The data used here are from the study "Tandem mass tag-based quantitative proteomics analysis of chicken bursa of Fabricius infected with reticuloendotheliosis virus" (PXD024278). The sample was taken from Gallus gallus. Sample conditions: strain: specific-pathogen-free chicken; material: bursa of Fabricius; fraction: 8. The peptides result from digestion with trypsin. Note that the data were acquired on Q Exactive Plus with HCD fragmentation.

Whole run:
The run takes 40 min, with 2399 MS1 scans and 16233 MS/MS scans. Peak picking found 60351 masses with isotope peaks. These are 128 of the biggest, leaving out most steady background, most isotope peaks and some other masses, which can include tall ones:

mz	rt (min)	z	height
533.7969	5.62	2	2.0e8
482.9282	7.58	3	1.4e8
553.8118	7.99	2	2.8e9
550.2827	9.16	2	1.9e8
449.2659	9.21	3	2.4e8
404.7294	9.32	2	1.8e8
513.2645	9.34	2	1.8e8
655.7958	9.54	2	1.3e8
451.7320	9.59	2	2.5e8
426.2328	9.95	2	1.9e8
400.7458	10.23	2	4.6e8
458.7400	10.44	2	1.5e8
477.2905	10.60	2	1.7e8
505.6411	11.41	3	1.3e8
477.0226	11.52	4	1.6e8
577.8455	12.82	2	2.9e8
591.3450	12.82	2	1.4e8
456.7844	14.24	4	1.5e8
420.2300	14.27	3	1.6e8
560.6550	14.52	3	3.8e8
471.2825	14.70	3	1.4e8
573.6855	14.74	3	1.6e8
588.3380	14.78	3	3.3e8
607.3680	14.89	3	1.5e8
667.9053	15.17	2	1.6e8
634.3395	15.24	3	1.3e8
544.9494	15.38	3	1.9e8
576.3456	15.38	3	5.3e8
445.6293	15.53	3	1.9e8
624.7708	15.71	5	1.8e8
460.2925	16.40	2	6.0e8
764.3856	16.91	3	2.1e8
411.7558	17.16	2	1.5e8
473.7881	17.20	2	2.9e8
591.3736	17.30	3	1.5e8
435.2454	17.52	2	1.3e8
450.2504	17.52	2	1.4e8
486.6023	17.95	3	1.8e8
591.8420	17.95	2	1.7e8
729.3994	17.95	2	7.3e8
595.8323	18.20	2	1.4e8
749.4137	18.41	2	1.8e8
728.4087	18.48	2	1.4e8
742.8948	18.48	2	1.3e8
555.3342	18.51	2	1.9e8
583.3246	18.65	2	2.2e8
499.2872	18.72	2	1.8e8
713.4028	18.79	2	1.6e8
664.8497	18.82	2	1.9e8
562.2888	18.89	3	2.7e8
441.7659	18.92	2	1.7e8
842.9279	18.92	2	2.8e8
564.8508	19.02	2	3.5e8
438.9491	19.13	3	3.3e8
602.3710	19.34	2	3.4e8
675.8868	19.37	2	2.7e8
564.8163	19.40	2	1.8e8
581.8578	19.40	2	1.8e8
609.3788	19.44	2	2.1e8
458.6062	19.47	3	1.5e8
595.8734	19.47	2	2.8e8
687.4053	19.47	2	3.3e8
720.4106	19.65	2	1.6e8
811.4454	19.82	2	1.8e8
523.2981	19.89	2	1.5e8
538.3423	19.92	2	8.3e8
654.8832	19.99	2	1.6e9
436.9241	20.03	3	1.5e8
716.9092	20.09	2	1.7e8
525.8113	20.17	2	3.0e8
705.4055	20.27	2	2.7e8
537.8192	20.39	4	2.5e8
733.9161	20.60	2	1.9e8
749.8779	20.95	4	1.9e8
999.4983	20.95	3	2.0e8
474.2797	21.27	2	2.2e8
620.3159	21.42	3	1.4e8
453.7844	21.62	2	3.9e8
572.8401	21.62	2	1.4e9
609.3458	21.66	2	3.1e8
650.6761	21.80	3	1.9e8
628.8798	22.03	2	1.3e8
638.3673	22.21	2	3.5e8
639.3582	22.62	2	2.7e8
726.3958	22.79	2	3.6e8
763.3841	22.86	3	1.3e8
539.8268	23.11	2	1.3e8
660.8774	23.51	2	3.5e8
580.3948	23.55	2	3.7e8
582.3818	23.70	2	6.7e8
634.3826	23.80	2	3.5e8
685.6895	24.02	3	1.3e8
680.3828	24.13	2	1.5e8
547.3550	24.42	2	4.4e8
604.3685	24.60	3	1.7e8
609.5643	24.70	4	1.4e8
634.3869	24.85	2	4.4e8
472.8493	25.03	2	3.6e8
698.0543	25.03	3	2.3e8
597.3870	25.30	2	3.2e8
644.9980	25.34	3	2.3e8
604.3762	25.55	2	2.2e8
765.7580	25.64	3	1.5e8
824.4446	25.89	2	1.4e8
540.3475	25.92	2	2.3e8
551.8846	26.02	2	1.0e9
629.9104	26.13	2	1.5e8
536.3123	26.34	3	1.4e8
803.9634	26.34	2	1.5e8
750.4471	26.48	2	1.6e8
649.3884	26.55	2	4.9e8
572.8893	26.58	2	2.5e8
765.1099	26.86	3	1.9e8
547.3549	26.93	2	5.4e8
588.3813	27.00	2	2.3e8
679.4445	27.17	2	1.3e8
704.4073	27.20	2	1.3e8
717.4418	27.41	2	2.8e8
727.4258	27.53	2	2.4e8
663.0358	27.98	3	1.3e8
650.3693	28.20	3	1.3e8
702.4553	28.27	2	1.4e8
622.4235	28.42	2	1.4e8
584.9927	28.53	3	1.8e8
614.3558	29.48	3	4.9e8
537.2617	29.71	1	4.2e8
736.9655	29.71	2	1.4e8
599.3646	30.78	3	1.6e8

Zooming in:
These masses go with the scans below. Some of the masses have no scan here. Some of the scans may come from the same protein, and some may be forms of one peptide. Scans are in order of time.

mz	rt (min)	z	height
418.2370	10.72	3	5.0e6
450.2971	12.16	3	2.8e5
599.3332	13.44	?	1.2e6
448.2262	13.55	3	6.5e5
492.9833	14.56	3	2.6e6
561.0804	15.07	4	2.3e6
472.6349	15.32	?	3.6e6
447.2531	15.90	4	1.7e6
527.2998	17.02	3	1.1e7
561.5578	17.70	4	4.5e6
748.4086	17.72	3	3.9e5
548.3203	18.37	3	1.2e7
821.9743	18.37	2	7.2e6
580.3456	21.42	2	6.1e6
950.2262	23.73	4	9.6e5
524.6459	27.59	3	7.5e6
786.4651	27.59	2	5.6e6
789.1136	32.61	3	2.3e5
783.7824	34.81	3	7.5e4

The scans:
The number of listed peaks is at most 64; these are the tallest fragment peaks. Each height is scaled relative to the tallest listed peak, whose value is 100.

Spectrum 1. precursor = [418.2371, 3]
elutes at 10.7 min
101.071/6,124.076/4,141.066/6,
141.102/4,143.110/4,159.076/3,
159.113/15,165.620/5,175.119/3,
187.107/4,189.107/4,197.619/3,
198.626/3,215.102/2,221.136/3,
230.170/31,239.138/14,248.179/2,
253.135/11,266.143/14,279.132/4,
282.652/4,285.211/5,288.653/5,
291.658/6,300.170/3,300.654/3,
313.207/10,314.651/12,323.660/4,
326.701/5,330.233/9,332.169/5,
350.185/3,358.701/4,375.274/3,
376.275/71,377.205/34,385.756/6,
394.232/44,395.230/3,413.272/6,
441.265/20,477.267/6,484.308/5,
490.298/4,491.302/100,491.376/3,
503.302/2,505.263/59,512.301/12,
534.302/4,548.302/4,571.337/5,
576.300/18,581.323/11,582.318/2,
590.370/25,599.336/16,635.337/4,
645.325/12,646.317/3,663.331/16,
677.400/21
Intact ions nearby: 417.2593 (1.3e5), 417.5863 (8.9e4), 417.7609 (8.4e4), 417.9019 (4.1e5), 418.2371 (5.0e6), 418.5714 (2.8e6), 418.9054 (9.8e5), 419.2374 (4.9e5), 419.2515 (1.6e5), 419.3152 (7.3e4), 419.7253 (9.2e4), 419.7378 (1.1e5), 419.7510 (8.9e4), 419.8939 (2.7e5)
Fragment annotation: y(1) +K[TMT6plex] = 376.275, y(2) +D = 491.302, y(3) +V = 590.370, y(4) +S = 677.400, b(1) +[TMT6plex]-M[Oxidation] = 377.205, b(2) +Q = 505.263, b(3) +A = 576.300, b(4) +S = 663.331, b(2)-64 = 441.265, b(3)-64 = 512.301, b(4)-64 = 599.336, b(4)-18 = 645.325, a(2) = 477.267, a(3) = 548.302, a(4) = 635.337, AS-18 internal = 141.066, AS internal = 159.076, SV-28 internal = 159.113, SV internal = 187.107, VD internal = 215.102, imm(Q) = 101.071, tag ion = 230.170
Candidate: [TMT6plex]-M[Oxidation]QASVDK[TMT6plex] (prob. 99%)
Protein: Nucleophosmin (NPM1, P16039)

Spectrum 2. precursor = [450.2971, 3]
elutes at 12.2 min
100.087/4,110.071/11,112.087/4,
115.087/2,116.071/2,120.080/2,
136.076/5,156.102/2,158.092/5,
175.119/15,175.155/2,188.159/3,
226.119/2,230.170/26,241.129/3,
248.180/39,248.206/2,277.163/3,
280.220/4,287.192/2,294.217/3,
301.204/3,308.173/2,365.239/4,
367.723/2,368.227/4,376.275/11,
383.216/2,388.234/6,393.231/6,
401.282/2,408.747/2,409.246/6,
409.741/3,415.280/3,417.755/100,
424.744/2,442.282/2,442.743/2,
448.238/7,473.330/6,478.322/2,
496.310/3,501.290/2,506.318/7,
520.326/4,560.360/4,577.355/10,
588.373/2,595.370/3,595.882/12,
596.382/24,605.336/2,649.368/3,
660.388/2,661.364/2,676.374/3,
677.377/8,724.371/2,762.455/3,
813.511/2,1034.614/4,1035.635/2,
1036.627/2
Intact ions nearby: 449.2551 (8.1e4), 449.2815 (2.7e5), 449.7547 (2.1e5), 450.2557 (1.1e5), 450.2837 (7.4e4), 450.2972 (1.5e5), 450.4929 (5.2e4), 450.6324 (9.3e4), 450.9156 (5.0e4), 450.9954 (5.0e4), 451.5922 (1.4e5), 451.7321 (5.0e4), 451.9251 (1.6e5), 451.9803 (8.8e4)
Fragment annotation: none
Candidate: unknown

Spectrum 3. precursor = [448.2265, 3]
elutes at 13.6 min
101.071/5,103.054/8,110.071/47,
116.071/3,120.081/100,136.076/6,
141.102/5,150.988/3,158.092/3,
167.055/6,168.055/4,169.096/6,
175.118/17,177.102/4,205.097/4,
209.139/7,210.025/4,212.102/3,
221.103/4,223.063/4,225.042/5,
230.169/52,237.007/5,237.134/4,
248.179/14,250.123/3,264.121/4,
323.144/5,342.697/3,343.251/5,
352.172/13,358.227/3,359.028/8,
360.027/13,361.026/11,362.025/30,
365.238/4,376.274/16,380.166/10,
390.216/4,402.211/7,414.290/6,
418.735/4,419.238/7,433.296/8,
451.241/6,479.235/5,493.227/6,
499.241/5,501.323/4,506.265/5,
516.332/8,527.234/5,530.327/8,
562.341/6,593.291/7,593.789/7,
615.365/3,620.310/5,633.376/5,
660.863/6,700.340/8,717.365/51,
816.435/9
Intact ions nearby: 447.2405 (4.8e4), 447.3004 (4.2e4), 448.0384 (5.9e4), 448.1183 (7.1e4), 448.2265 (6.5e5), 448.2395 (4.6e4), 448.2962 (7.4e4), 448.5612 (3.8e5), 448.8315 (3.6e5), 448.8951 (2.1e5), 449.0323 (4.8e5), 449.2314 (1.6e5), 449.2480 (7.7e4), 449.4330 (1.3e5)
Fragment annotation: y(1) +R = 175.118, y(3) +PF = 419.238, y(4) +S = 506.265, y(5) +N = 620.310, y(6) +P = 717.365, y(7) +V = 816.435, b(2) +FG = 205.097, b(5) +GQH = 527.234, b(5)^2 = 264.121, y(1)-17 = 158.092, y(3)-17 = 402.211, y(6)-17 = 700.340, a(2) = 177.102, a(5) = 499.241, HV-28 internal = 209.139, PN internal = 212.102, HV internal = 237.134, GQH internal = 323.144, GGQH internal = 380.166, imm(Q) = 101.071, imm(H) = 110.071, imm(F) = 120.081
Candidate: FGGQHVPNSPFR (prob. 99%)
Protein: CgABP260 (Q90WF0)

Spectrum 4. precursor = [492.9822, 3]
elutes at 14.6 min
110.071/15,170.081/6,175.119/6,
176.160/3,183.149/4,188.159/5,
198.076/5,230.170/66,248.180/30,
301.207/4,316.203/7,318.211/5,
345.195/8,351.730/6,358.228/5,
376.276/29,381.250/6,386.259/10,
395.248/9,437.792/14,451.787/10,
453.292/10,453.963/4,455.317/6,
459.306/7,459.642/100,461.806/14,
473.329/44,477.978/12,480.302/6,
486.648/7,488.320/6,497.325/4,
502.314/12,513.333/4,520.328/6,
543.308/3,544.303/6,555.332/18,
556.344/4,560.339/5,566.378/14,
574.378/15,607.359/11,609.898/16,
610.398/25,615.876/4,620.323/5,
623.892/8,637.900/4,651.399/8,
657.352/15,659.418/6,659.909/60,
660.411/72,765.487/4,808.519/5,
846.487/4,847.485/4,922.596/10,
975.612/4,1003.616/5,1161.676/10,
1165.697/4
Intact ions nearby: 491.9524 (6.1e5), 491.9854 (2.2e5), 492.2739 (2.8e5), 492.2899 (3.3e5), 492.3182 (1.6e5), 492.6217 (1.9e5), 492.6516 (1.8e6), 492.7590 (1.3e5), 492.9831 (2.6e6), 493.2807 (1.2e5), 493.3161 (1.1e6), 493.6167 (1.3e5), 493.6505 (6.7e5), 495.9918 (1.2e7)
Fragment annotation: y(1) +K[TMT6plex] = 376.276, y(2) +P = 473.329, y(3) +T = 574.378, y(6)^2 +K[TMT6plex]SL = 566.378, b(1) +[TMT6plex]-D = 345.195, b(2)^2 +K[TMT6plex] = 351.730, b(3)^2 +S = 395.248, b(4)^2 +L = 451.787, b(5) +T = 1003.616, b(5)^2 = 502.314, y(2)-18 = 455.317, p-18^3 = 486.648, tag ion = 230.170
Candidate: [TMT6plex]-DK[TMT6plex]SLTPK[TMT6plex] via the M+1 peak (prob. 90%)
Protein: Nucleophosmin (NPM1, P16039)

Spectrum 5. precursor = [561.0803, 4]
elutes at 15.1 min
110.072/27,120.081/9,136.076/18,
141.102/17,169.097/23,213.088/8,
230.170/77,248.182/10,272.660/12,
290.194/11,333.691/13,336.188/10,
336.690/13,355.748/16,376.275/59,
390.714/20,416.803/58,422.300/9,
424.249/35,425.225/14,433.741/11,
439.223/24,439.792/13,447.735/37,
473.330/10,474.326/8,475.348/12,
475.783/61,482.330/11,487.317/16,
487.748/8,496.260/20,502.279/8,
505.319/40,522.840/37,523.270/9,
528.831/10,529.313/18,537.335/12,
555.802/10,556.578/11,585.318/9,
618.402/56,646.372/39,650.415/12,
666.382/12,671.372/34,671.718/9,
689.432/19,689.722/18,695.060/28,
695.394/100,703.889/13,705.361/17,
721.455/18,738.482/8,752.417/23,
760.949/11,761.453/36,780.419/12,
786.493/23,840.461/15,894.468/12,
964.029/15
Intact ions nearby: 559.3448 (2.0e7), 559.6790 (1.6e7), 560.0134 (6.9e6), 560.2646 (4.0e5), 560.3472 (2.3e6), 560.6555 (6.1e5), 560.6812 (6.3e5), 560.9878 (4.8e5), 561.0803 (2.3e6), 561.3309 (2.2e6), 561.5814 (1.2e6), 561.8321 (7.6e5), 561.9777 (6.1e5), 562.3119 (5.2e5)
Fragment annotation: y(1) +K[TMT6plex] = 376.275, y(2) +V = 475.348, y(3)^2 +K[TMT6plex] = 416.803, y(4)^2 +D = 474.326, y(5)^2 +P = 522.840, y(7)^2 +C[Carbamidomethyl]S = 646.372, y(8)^2 +D = 703.889, y(9)^2 +P = 752.417, b(5) = 738.482, b(7)^2 +PD = 475.783, b(8)^2 +C[Carbamidomethyl] = 555.802, b(11)^2 +SPD = 705.361, b(2)-17 = 482.330, b(3)-17^2 = 290.194, b(4)-17 = 650.415, b(5)-17 = 721.455, p-18^4 = 556.578, tag ion = 230.170
Candidate: [TMT6plex]-IRPAAPDC[Carbamidomethyl]SPDK[TMT6plex]VK[TMT6plex] (prob. 99%)
Protein: CgABP260 (Q90WF0)

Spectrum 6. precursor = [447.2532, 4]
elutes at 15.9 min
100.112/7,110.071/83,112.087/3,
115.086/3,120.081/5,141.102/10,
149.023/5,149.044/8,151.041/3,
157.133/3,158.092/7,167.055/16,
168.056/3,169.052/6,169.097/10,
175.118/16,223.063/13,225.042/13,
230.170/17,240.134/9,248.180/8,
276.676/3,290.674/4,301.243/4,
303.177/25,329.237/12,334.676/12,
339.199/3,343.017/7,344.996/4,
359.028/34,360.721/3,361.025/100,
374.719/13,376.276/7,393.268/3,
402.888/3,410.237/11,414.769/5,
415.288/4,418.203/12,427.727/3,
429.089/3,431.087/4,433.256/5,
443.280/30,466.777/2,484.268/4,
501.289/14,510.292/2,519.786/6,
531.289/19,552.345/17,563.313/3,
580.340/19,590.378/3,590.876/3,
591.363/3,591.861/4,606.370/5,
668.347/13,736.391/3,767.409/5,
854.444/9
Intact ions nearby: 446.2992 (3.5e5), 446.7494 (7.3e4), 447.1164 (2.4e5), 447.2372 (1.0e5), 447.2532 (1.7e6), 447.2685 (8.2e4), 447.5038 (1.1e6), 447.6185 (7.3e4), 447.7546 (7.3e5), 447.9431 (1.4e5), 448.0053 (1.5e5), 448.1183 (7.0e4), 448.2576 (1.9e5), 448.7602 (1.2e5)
Fragment annotation: y(1) +R = 175.118, y(3) +GA = 303.177, y(4) +N[Deamidated] = 418.203, y(5) +L = 531.289, y(6) +H = 668.347, y(6)^2 = 334.676, y(7) +V = 767.409, y(8) +S = 854.444, y(8)^2 = 427.727, y(9)^2 +L = 484.268, y(10)^2 +A = 519.786, y(12)^3 +PA = 402.888, b(1) +[TMT6plex]-V = 329.237, b(2) +N = 443.280, b(3) +H = 580.340, b(3)^2 = 290.674, b(4)^2 +P = 339.199, b(5)^2 +A = 374.719, b(6)^2 +A = 410.237, b(7)^2 +L = 466.777, b(8)^2 +S = 510.292, y(1)-17 = 158.092, b(3)-17 = 563.313, b(8)-18^2 = 501.289, a(1) = 301.243, a(2) = 415.288, a(3) = 552.345, PA-28 internal = 141.102, PA internal = 169.097, PAA internal = 240.134, imm(H) = 110.071, imm(R-17) = 112.087, tag ion = 230.170
Candidate: [TMT6plex]-VNHPAALSVHLN[Deamidated]GAR (prob. 99%)
Protein: CgABP260 (Q90WF0)

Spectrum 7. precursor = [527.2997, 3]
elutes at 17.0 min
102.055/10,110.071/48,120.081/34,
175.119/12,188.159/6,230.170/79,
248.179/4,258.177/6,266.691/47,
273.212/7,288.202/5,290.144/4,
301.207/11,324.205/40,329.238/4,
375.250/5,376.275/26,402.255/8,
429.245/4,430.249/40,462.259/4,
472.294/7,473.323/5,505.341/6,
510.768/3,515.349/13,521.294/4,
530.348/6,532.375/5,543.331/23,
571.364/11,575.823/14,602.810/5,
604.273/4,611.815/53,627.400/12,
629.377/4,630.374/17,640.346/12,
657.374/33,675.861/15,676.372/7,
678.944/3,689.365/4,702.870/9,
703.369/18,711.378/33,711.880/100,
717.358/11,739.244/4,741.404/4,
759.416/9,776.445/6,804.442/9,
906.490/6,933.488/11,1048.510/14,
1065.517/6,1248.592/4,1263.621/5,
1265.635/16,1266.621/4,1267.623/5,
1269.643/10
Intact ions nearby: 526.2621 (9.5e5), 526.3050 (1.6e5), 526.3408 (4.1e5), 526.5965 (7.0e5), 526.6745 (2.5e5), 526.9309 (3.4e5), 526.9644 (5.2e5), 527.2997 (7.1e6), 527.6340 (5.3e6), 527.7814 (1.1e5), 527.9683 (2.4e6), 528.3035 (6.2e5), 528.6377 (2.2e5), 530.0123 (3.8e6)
Fragment annotation: y(1) +K[TMT6plex] = 376.275, y(2) +R = 532.375, y(2)^2 = 266.691, y(3)^2 +D = 324.205, y(4) +E = 776.445, y(5)^2 +F = 462.259, y(7)^2 +IN = 575.823, y(8)^2 +E = 640.346, b(1) +[TMT6plex]-A = 301.207, b(2) +E = 430.249, b(3) +I = 543.331, b(4) +N = 657.374, b(5) +F = 804.442, b(6) +E = 933.488, b(7) +D = 1048.510, b(8)^2 +R = 602.810, y(2)-17^2 = 258.177, y(3)-17 = 630.374, y(4)-17 = 759.416, y(5)-17 = 906.490, y(6)-17^2 = 510.768, a(1) = 273.212, a(2) = 402.255, a(4) = 629.377, p-18^3 = 521.294, imm(E) = 102.055, imm(F) = 120.081, tag ion = 230.170
Candidate: [TMT6plex]-AEINFEDRK[TMT6plex] (prob. 99%)
Protein: CgABP260 (Q90WF0)

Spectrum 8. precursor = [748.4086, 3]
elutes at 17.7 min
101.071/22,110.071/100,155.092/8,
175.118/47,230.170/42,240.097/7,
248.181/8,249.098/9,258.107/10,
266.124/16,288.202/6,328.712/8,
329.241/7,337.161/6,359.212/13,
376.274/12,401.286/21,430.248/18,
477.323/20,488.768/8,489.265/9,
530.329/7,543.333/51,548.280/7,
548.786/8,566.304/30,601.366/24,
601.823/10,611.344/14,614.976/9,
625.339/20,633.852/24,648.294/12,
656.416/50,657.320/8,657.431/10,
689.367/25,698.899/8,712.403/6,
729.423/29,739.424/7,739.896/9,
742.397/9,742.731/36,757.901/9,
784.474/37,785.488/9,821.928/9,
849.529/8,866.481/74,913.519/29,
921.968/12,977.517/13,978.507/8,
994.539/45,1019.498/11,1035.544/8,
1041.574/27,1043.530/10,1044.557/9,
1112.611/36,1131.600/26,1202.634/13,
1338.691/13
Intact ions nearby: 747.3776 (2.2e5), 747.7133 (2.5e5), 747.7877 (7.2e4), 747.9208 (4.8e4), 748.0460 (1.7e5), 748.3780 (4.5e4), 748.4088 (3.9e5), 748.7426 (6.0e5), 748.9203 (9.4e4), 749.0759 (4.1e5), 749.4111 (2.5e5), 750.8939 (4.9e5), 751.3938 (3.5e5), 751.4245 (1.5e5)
Fragment annotation: y(1) +R = 175.118, y(2) +L = 288.202, y(3) +L = 401.286, y(4) +E = 530.329, y(5) +A = 601.366, y(6) +Q = 729.423, y(7) +H = 866.481, y(8) +Q = 994.539, y(9) +H = 1131.600, y(9)^2 = 566.304, y(10) +A = 1202.634, y(10)^2 = 601.823, b(1) +[TMT6plex]-E = 359.212, b(2) +A = 430.248, b(3) +L = 543.333, b(4) +L = 656.416, b(5) +Q = 784.474, b(6) +E = 913.519, b(7) +Q = 1041.574, b(8) +A = 1112.611, b(9)^2 +H = 625.339, b(10)^2 +Q = 689.367, b(11)^2 +H = 757.901, b(12)^2 +Q = 821.928, b(14)^2 +AE = 921.968, b(15)^2 +L = 978.507, y(6)-17 = 712.403, y(8)-17 = 977.517, y(8)-18^2 = 488.768, y(8)-17^2 = 489.265, p-18^3 = 742.397, p-17^3 = 742.731, QE-18 internal = 240.097, QE internal = 258.107, HQ internal = 266.124, QAH internal = 337.161, imm(Q) = 101.071, imm(H) = 110.071, tag ion = 230.170
Candidate: [TMT6plex]-EALLQEQAHQHQAELLR (prob. 99%)
Protein: Golgin B1 (GOLGB1, A0A8V0XQ47)

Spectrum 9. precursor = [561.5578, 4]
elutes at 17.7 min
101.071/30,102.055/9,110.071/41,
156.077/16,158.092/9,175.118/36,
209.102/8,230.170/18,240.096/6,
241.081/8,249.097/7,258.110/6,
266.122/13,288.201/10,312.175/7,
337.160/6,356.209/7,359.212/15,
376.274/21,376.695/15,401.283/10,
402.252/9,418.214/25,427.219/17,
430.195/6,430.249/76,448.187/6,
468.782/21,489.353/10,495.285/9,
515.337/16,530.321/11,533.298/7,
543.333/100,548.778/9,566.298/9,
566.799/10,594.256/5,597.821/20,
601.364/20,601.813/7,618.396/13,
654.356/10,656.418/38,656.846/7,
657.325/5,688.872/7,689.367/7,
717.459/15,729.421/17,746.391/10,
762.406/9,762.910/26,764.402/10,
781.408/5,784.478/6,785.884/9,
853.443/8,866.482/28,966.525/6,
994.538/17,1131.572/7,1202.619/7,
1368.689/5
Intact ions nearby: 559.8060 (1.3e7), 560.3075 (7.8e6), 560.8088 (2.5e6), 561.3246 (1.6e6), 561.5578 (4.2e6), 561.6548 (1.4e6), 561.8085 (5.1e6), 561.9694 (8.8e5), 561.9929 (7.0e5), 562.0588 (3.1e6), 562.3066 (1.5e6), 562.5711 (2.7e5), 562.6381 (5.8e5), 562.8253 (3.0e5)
The same neutral mass as scan 8, at another charge and at about the same time. Recurring here: that scan's y(4), y(5), y(6), y(7), y(8), y(9)^2, y(10) and y(10)^2.
Fragment annotation: y(1) +R = 175.118, y(2) +L = 288.201, y(3) +L = 401.283, y(4) +E = 530.321, y(5) +A = 601.364, y(6) +Q = 729.421, y(7) +H = 866.482, y(8) +Q = 994.538, y(9)^2 +H = 566.298, y(10) +A = 1202.619, y(10)^2 = 601.813, b(1) +[TMT6plex]-E = 359.212, b(2) +A = 430.249, b(3) +L = 543.333, b(4) +L = 656.418, b(5) +Q = 784.478, b(10)^2 = 689.367, y(1)-17 = 158.092, y(6)-18^2 = 356.209, y(11)-18^2 = 656.846, y(13)-17^2 = 785.884, a(2) = 402.252, a(3) = 515.337, AH internal = 209.102, QE-18 internal = 240.096, QE internal = 258.110, HQ internal = 266.122, QAH internal = 337.160, imm(Q) = 101.071, imm(E) = 102.055, imm(H) = 110.071, tag ion = 230.170, y(9)^2 M+1 = 566.799
Candidate: [TMT6plex]-EALLQEQAHQHQAELLR (prob. 99%)
Protein: Golgin B1 (GOLGB1, A0A8V0XQ47)

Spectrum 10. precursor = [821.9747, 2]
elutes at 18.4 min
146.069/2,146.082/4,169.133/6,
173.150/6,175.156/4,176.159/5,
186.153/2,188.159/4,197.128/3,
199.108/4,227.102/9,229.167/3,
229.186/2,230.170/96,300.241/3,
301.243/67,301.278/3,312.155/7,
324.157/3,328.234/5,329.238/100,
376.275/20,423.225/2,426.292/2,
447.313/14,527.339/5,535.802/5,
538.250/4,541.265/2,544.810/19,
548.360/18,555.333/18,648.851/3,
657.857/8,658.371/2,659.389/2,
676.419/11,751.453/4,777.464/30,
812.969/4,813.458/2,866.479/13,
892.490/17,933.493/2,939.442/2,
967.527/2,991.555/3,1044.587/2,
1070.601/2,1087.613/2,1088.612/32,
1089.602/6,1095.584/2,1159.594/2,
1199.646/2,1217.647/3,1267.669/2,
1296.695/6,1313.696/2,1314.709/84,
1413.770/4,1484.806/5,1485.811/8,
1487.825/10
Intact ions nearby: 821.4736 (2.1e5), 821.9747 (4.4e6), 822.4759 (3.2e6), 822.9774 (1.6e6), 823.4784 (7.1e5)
Fragment annotation: y(1) +K[TMT6plex] = 376.275, y(2) +A = 447.313, y(3) +T = 548.360, y(4) +Q = 676.419, y(5) +T = 777.464, y(6) +D = 892.490, y(7) +V = 991.555, y(8) +P = 1088.612, y(8)^2 = 544.810, y(9) +E = 1217.647, y(10) +P = 1314.709, y(10)^2 = 657.857, b(1) +[TMT6plex]-V = 329.238, b(2) +P = 426.292, b(3) +E = 555.333, b(5) +PV = 751.453, b(6) +D = 866.479, b(7) +T = 967.527, b(8) +Q = 1095.584, b(10) +TA = 1267.669, y(4)-17 = 659.389, y(8)-18 = 1070.601, y(8)-18^2 = 535.802, y(9)-18 = 1199.646, y(10)-18 = 1296.695, y(10)-18^2 = 648.851, a(1) = 301.243, a(3) = 527.339, p-18^2 = 812.969, p-17^2 = 813.458, PV-28 internal = 169.133, PV internal = 197.128, PE-28 internal = 199.108, PE internal = 227.102, PVD internal = 312.155, PEP internal = 324.157, PEPV internal = 423.225, PEPVD internal = 538.250, tag ion = 230.170
Candidate: [TMT6plex]-VPEPVDTQTAK[TMT6plex] (prob. 99%)
Protein: ATP synthase subunit d, mitochondrial (ATP5H, E1C658)

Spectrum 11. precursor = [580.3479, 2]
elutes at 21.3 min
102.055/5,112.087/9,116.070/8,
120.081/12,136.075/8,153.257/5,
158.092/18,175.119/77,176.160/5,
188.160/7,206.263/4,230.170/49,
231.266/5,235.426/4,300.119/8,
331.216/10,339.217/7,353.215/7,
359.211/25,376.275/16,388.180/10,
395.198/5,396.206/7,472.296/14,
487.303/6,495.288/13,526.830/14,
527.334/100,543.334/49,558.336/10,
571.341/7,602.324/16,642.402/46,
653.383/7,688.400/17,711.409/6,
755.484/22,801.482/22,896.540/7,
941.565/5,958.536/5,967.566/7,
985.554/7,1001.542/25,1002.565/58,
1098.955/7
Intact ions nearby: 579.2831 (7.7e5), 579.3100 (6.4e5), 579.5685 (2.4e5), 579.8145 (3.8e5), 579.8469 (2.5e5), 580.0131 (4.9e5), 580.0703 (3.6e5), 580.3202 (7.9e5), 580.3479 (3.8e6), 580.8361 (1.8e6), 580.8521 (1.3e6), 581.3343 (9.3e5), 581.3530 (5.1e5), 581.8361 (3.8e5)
Fragment annotation: y(1) +R = 175.119, y(6) = 688.400, y(7) +I = 801.482, b(1) +[TMT6plex]-E = 359.211, b(2) +I = 472.296, b(3) +A = 543.334, b(4) +V = 642.402, b(5) +L = 755.484, y(1)-17 = 158.092, y(3)-17 = 388.180, b(7)-18 = 967.566, a(1) = 331.216, p-18^2 = 571.341, imm(E) = 102.055, imm(R-17) = 112.087, tag ion = 230.170
Candidate: [TMT6plex]-EIAVLTER (prob. 90%)
Protein: Golgin B1 (GOLGB1, A0A8V0XQ47)

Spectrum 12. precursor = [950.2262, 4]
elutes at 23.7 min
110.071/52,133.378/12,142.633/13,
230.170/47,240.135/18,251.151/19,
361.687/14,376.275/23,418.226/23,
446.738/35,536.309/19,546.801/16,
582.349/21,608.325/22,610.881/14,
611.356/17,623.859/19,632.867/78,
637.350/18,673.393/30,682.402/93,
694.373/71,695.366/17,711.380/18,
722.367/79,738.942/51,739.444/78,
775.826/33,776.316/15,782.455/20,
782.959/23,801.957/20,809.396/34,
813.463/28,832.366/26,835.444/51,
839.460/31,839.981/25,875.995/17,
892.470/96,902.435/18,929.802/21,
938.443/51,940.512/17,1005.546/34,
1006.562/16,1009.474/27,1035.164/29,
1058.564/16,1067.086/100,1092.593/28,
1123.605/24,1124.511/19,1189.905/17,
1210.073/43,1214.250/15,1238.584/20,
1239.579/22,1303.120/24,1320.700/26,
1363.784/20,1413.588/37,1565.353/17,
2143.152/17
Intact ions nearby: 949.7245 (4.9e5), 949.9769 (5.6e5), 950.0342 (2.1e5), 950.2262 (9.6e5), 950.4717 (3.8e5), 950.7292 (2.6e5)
Fragment annotation: y(1) +K[TMT6plex] = 376.275, y(2) +C[Carbamidomethyl] = 536.309, y(3) +T = 637.350, y(4) +G = 694.373, y(5) +D = 809.396, y(6) +E = 938.443, y(7) +A = 1009.474, y(8) +D = 1124.511, y(10) +C[Carbamidomethyl]E = 1413.588, y(11)^2 +H = 775.826, y(12)^2 +I = 832.366, y(17)^2 = 1210.073, y(18)^2 +G = 1238.584, y(19)^2 +E = 1303.120, b(4) = 608.325, b(6) +GG = 722.367, b(7) +L = 835.444, b(8) +G = 892.470, b(9) +L = 1005.546, b(10) +S = 1092.593, b(12) +VE = 1320.700, b(18)^2 = 1067.086, b(19)^2 +I = 1123.605, b(23)^3 = 929.802, b(18)-17^2 = 1058.564, IH internal = 251.151, imm(H) = 110.071, tag ion = 230.170
Candidate: [TMT6plex]-SAGYGGLGLSVEGPSK[TMT6plex]VDIHC[Carbamidomethyl]EDAEDGTC[Carbamidomethyl]K[TMT6plex] via the M+2 peak (prob. 99%)
Protein: CgABP260 (Q90WF0)

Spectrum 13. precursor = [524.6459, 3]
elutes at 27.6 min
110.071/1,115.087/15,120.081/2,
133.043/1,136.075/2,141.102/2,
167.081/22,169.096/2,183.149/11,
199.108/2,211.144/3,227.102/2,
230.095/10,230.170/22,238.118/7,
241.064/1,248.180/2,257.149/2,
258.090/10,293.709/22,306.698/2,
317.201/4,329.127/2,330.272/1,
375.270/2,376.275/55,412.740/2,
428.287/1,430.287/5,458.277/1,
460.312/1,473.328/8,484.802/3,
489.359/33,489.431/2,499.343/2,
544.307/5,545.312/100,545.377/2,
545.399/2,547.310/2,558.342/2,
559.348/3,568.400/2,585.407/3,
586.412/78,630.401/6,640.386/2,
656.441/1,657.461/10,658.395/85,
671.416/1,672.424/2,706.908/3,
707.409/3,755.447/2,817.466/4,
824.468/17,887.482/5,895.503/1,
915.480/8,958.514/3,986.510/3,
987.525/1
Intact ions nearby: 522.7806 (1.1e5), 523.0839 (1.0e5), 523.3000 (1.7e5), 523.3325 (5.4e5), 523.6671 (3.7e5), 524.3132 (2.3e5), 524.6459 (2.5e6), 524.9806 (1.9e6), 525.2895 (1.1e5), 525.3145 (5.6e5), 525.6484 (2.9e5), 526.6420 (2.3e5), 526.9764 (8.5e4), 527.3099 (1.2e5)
Fragment annotation: y(1) +K[TMT6plex] = 376.275, y(2) +L = 489.359, y(3) +P = 586.412, y(3)^2 = 293.709, b(1) +[TMT6plex]-S = 317.201, b(2) +L = 430.287, b(3) +D = 545.312, b(4) +L = 658.395, b(5) +P = 755.447, b(6) +C[Carbamidomethyl] = 915.480, b(7) +A = 986.510, y(3)-18 = 568.400, b(4)-18 = 640.386, a(4) = 630.401, a(6) = 887.482, AP-28 internal = 141.102, AP internal = 169.096, LP-28 internal = 183.149, LP internal = 211.144, PC[Carbamidomethyl]-28 internal = 230.095, PC[Carbamidomethyl] internal = 258.090, PC[Carbamidomethyl]A internal = 329.127, imm(C(cam)) = 133.043, tag ion = 230.170
Candidate: [TMT6plex]-SLDLPC[Carbamidomethyl]APLK[TMT6plex] (prob. 99%)
Protein: CgABP260 (Q90WF0)

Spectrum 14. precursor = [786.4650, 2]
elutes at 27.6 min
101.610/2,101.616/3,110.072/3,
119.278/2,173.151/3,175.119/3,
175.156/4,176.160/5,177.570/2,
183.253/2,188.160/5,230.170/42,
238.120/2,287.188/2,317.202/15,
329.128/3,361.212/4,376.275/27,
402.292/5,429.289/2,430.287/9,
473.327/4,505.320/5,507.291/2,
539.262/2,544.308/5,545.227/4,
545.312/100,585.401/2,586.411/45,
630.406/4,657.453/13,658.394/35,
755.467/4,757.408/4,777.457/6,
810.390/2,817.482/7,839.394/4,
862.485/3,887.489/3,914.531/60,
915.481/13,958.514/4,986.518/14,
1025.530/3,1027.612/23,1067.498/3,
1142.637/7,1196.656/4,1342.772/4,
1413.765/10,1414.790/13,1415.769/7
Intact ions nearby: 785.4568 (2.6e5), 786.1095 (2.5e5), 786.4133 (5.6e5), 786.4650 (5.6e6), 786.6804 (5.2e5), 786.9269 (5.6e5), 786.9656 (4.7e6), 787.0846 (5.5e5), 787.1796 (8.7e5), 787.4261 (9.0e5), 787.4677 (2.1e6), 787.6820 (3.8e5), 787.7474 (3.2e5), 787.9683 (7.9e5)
Same neutral mass as scan 13, in a different charge state and at about the same time. Shared peaks include scan 13's b(1), b(2), b(3), b(4), b(6), b(7), y(1) and y(3).
Fragment annotation: y(1) +K[TMT6plex] = 376.275, y(3) +PL = 586.411, y(4) +A = 657.453, y(5) +C[Carbamidomethyl] = 817.482, y(6) +P = 914.531, y(7) +L = 1027.612, y(8) +D = 1142.637, b(1) +[TMT6plex]-S = 317.202, b(2) +L = 430.287, b(3) +D = 545.312, b(4) +L = 658.394, b(6) +PC[Carbamidomethyl] = 915.481, b(7) +A = 986.518, b(9) +PL = 1196.656, a(2) = 402.292, a(4) = 630.406, a(6) = 887.489, p-18^2 = 777.457, PC[Carbamidomethyl]A internal = 329.128, PC[Carbamidomethyl]APL internal = 539.262, tag ion = 230.170
Candidate: [TMT6plex]-SLDLPC[Carbamidomethyl]APLK[TMT6plex] (prob. 99%)
Protein: CgABP260 (Q90WF0)

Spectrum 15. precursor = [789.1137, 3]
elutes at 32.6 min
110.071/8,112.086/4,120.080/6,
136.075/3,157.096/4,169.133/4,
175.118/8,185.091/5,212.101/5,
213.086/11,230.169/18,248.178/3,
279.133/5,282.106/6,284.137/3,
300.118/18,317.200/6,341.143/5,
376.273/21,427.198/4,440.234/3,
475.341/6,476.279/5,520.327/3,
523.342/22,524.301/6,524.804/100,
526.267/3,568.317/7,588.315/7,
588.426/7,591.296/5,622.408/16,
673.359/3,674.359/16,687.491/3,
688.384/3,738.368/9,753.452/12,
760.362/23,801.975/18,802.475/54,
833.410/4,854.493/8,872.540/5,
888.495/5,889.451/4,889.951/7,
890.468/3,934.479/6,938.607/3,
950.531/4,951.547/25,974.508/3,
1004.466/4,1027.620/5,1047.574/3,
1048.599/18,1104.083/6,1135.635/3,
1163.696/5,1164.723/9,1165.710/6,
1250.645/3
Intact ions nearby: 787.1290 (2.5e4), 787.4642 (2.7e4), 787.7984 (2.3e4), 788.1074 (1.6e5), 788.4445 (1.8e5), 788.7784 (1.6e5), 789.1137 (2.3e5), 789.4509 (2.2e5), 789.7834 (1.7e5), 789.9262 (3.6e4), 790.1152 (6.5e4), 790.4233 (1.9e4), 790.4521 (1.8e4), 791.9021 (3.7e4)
Fragment annotation: y(1) +K[TMT6plex] = 376.273, y(2) +V = 475.341, y(3) +I = 588.426, y(4) +V = 687.491, y(7) +PNE = 1027.620, b(3) +[TMT6plex]-DM[Oxidation]V = 591.296, b(4) +F = 738.368, b(6) +PV = 934.479, b(7) +I = 1047.574, a(1) = 317.200, imm(F) = 120.080, imm(Y) = 136.075, tag ion = 230.169
Candidate: [TMT6plex]-DM[Oxidation]VFPVIQYPNEVIVK[TMT6plex] (prob. 90%)
Protein: NAD(P)H oxidoreductase RTN4IP1, mitochondrial (RTN4IP1, A0A8V0YKC1)

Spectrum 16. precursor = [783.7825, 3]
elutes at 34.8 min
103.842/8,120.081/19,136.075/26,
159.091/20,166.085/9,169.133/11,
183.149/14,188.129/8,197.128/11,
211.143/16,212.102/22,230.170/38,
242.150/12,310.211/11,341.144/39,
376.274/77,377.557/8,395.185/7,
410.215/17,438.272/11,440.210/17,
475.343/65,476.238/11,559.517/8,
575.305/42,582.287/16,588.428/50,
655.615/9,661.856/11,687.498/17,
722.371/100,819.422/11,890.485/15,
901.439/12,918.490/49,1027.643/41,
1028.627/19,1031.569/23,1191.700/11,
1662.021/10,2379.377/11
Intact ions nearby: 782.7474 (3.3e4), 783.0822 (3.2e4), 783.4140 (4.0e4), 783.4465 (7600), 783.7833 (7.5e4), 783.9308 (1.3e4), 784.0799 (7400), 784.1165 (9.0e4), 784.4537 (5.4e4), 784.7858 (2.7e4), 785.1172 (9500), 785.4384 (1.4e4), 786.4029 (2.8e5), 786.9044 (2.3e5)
Relative to scan 15, this peptide measures about 15.99 Da lighter. Shared peaks include that scan's y(1), y(2), y(3), y(4) and y(7). Shifted by that mass: that scan's b(3) to 575.305, b(4) to 722.371, b(6) to 918.490, b(7) to 1031.569.
Fragment annotation: y(1) +K[TMT6plex] = 376.274, y(2) +V = 475.343, y(3) +I = 588.428, y(4) +V = 687.498, y(7) +PNE = 1027.643, b(2) +[TMT6plex]-DM = 476.238, b(3) +V = 575.305, b(4) +F = 722.371, b(5) +P = 819.422, b(6) +V = 918.490, b(7) +I = 1031.569, PV-28 internal = 169.133, PV internal = 197.128, PN internal = 212.102, IQ internal = 242.150, PVI internal = 310.211, PNE internal = 341.144, PVIQ internal = 438.272, PNEV internal = 440.210, imm(F) = 120.081, imm(Y) = 136.075, tag ion = 230.170
Candidate: [TMT6plex]-DMVFPVIQYPNEVIVK[TMT6plex] (prob. 99%)
Protein: NAD(P)H oxidoreductase RTN4IP1, mitochondrial (RTN4IP1, A0A8V0YKC1)

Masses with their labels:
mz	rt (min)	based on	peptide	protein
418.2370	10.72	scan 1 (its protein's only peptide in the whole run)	[TMT6plex]-M[Oxidation]QASVDK[TMT6plex]	NPM1 (rests on one peptide)
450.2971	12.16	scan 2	no label	-
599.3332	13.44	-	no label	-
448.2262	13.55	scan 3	FGGQHVPNSPFR	CgABP260 (Q90WF0)
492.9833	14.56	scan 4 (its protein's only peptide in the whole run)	[TMT6plex]-DK[TMT6plex]SLTPK[TMT6plex] via the M+1 peak	NPM1 (rests on one peptide)
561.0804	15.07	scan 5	[TMT6plex]-IRPAAPDC[Carbamidomethyl]SPDK[TMT6plex]VK[TMT6plex]	CgABP260 (Q90WF0)
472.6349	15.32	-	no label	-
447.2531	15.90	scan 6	[TMT6plex]-VNHPAALSVHLN[Deamidated]GAR	CgABP260 (Q90WF0)
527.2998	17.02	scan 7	[TMT6plex]-AEINFEDRK[TMT6plex]	CgABP260 (Q90WF0)
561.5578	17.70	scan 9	[TMT6plex]-EALLQEQAHQHQAELLR	GOLGB1
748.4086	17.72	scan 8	[TMT6plex]-EALLQEQAHQHQAELLR	GOLGB1
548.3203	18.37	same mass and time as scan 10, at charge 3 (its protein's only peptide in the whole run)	[TMT6plex]-VPEPVDTQTAK[TMT6plex]	ATP5H (rests on one peptide)
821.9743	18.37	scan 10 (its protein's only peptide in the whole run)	[TMT6plex]-VPEPVDTQTAK[TMT6plex]	ATP5H (rests on one peptide)
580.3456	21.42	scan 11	[TMT6plex]-EIAVLTER	GOLGB1
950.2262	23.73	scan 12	[TMT6plex]-SAGYGGLGLSVEGPSK[TMT6plex]VDIHC[Carbamidomethyl]EDAEDGTC[Carbamidomethyl]K[TMT6plex] via the M+2 peak	CgABP260 (Q90WF0)
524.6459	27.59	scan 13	[TMT6plex]-SLDLPC[Carbamidomethyl]APLK[TMT6plex]	CgABP260 (Q90WF0)
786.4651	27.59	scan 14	[TMT6plex]-SLDLPC[Carbamidomethyl]APLK[TMT6plex]	CgABP260 (Q90WF0)
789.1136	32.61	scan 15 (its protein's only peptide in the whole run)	[TMT6plex]-DM[Oxidation]VFPVIQYPNEVIVK[TMT6plex]	RTN4IP1 (rests on one peptide)
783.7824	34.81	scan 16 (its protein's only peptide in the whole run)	[TMT6plex]-DMVFPVIQYPNEVIVK[TMT6plex]	RTN4IP1 (rests on one peptide)

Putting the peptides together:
- Scans 1 and 4: 2 peptides of Nucleophosmin (NPM1, P16039). These scans cover residues 230-236 and 251-257 of its 294 residues.
- Scans 3, 5, 6, 7, 12, 13 and 14: 6 peptides of CgABP260 (Q90WF0). These scans cover residues 649-662, 1699-1710, 1727-1736, 2009-2038, 2292-2300 and 2357-2371 of its 2658 residues.
- Scans 8, 9 and 11: 2 peptides of Golgin B1 (GOLGB1, A0A8V0XQ47). These scans cover residues 199-215 and 1737-1744 of its 3176 residues.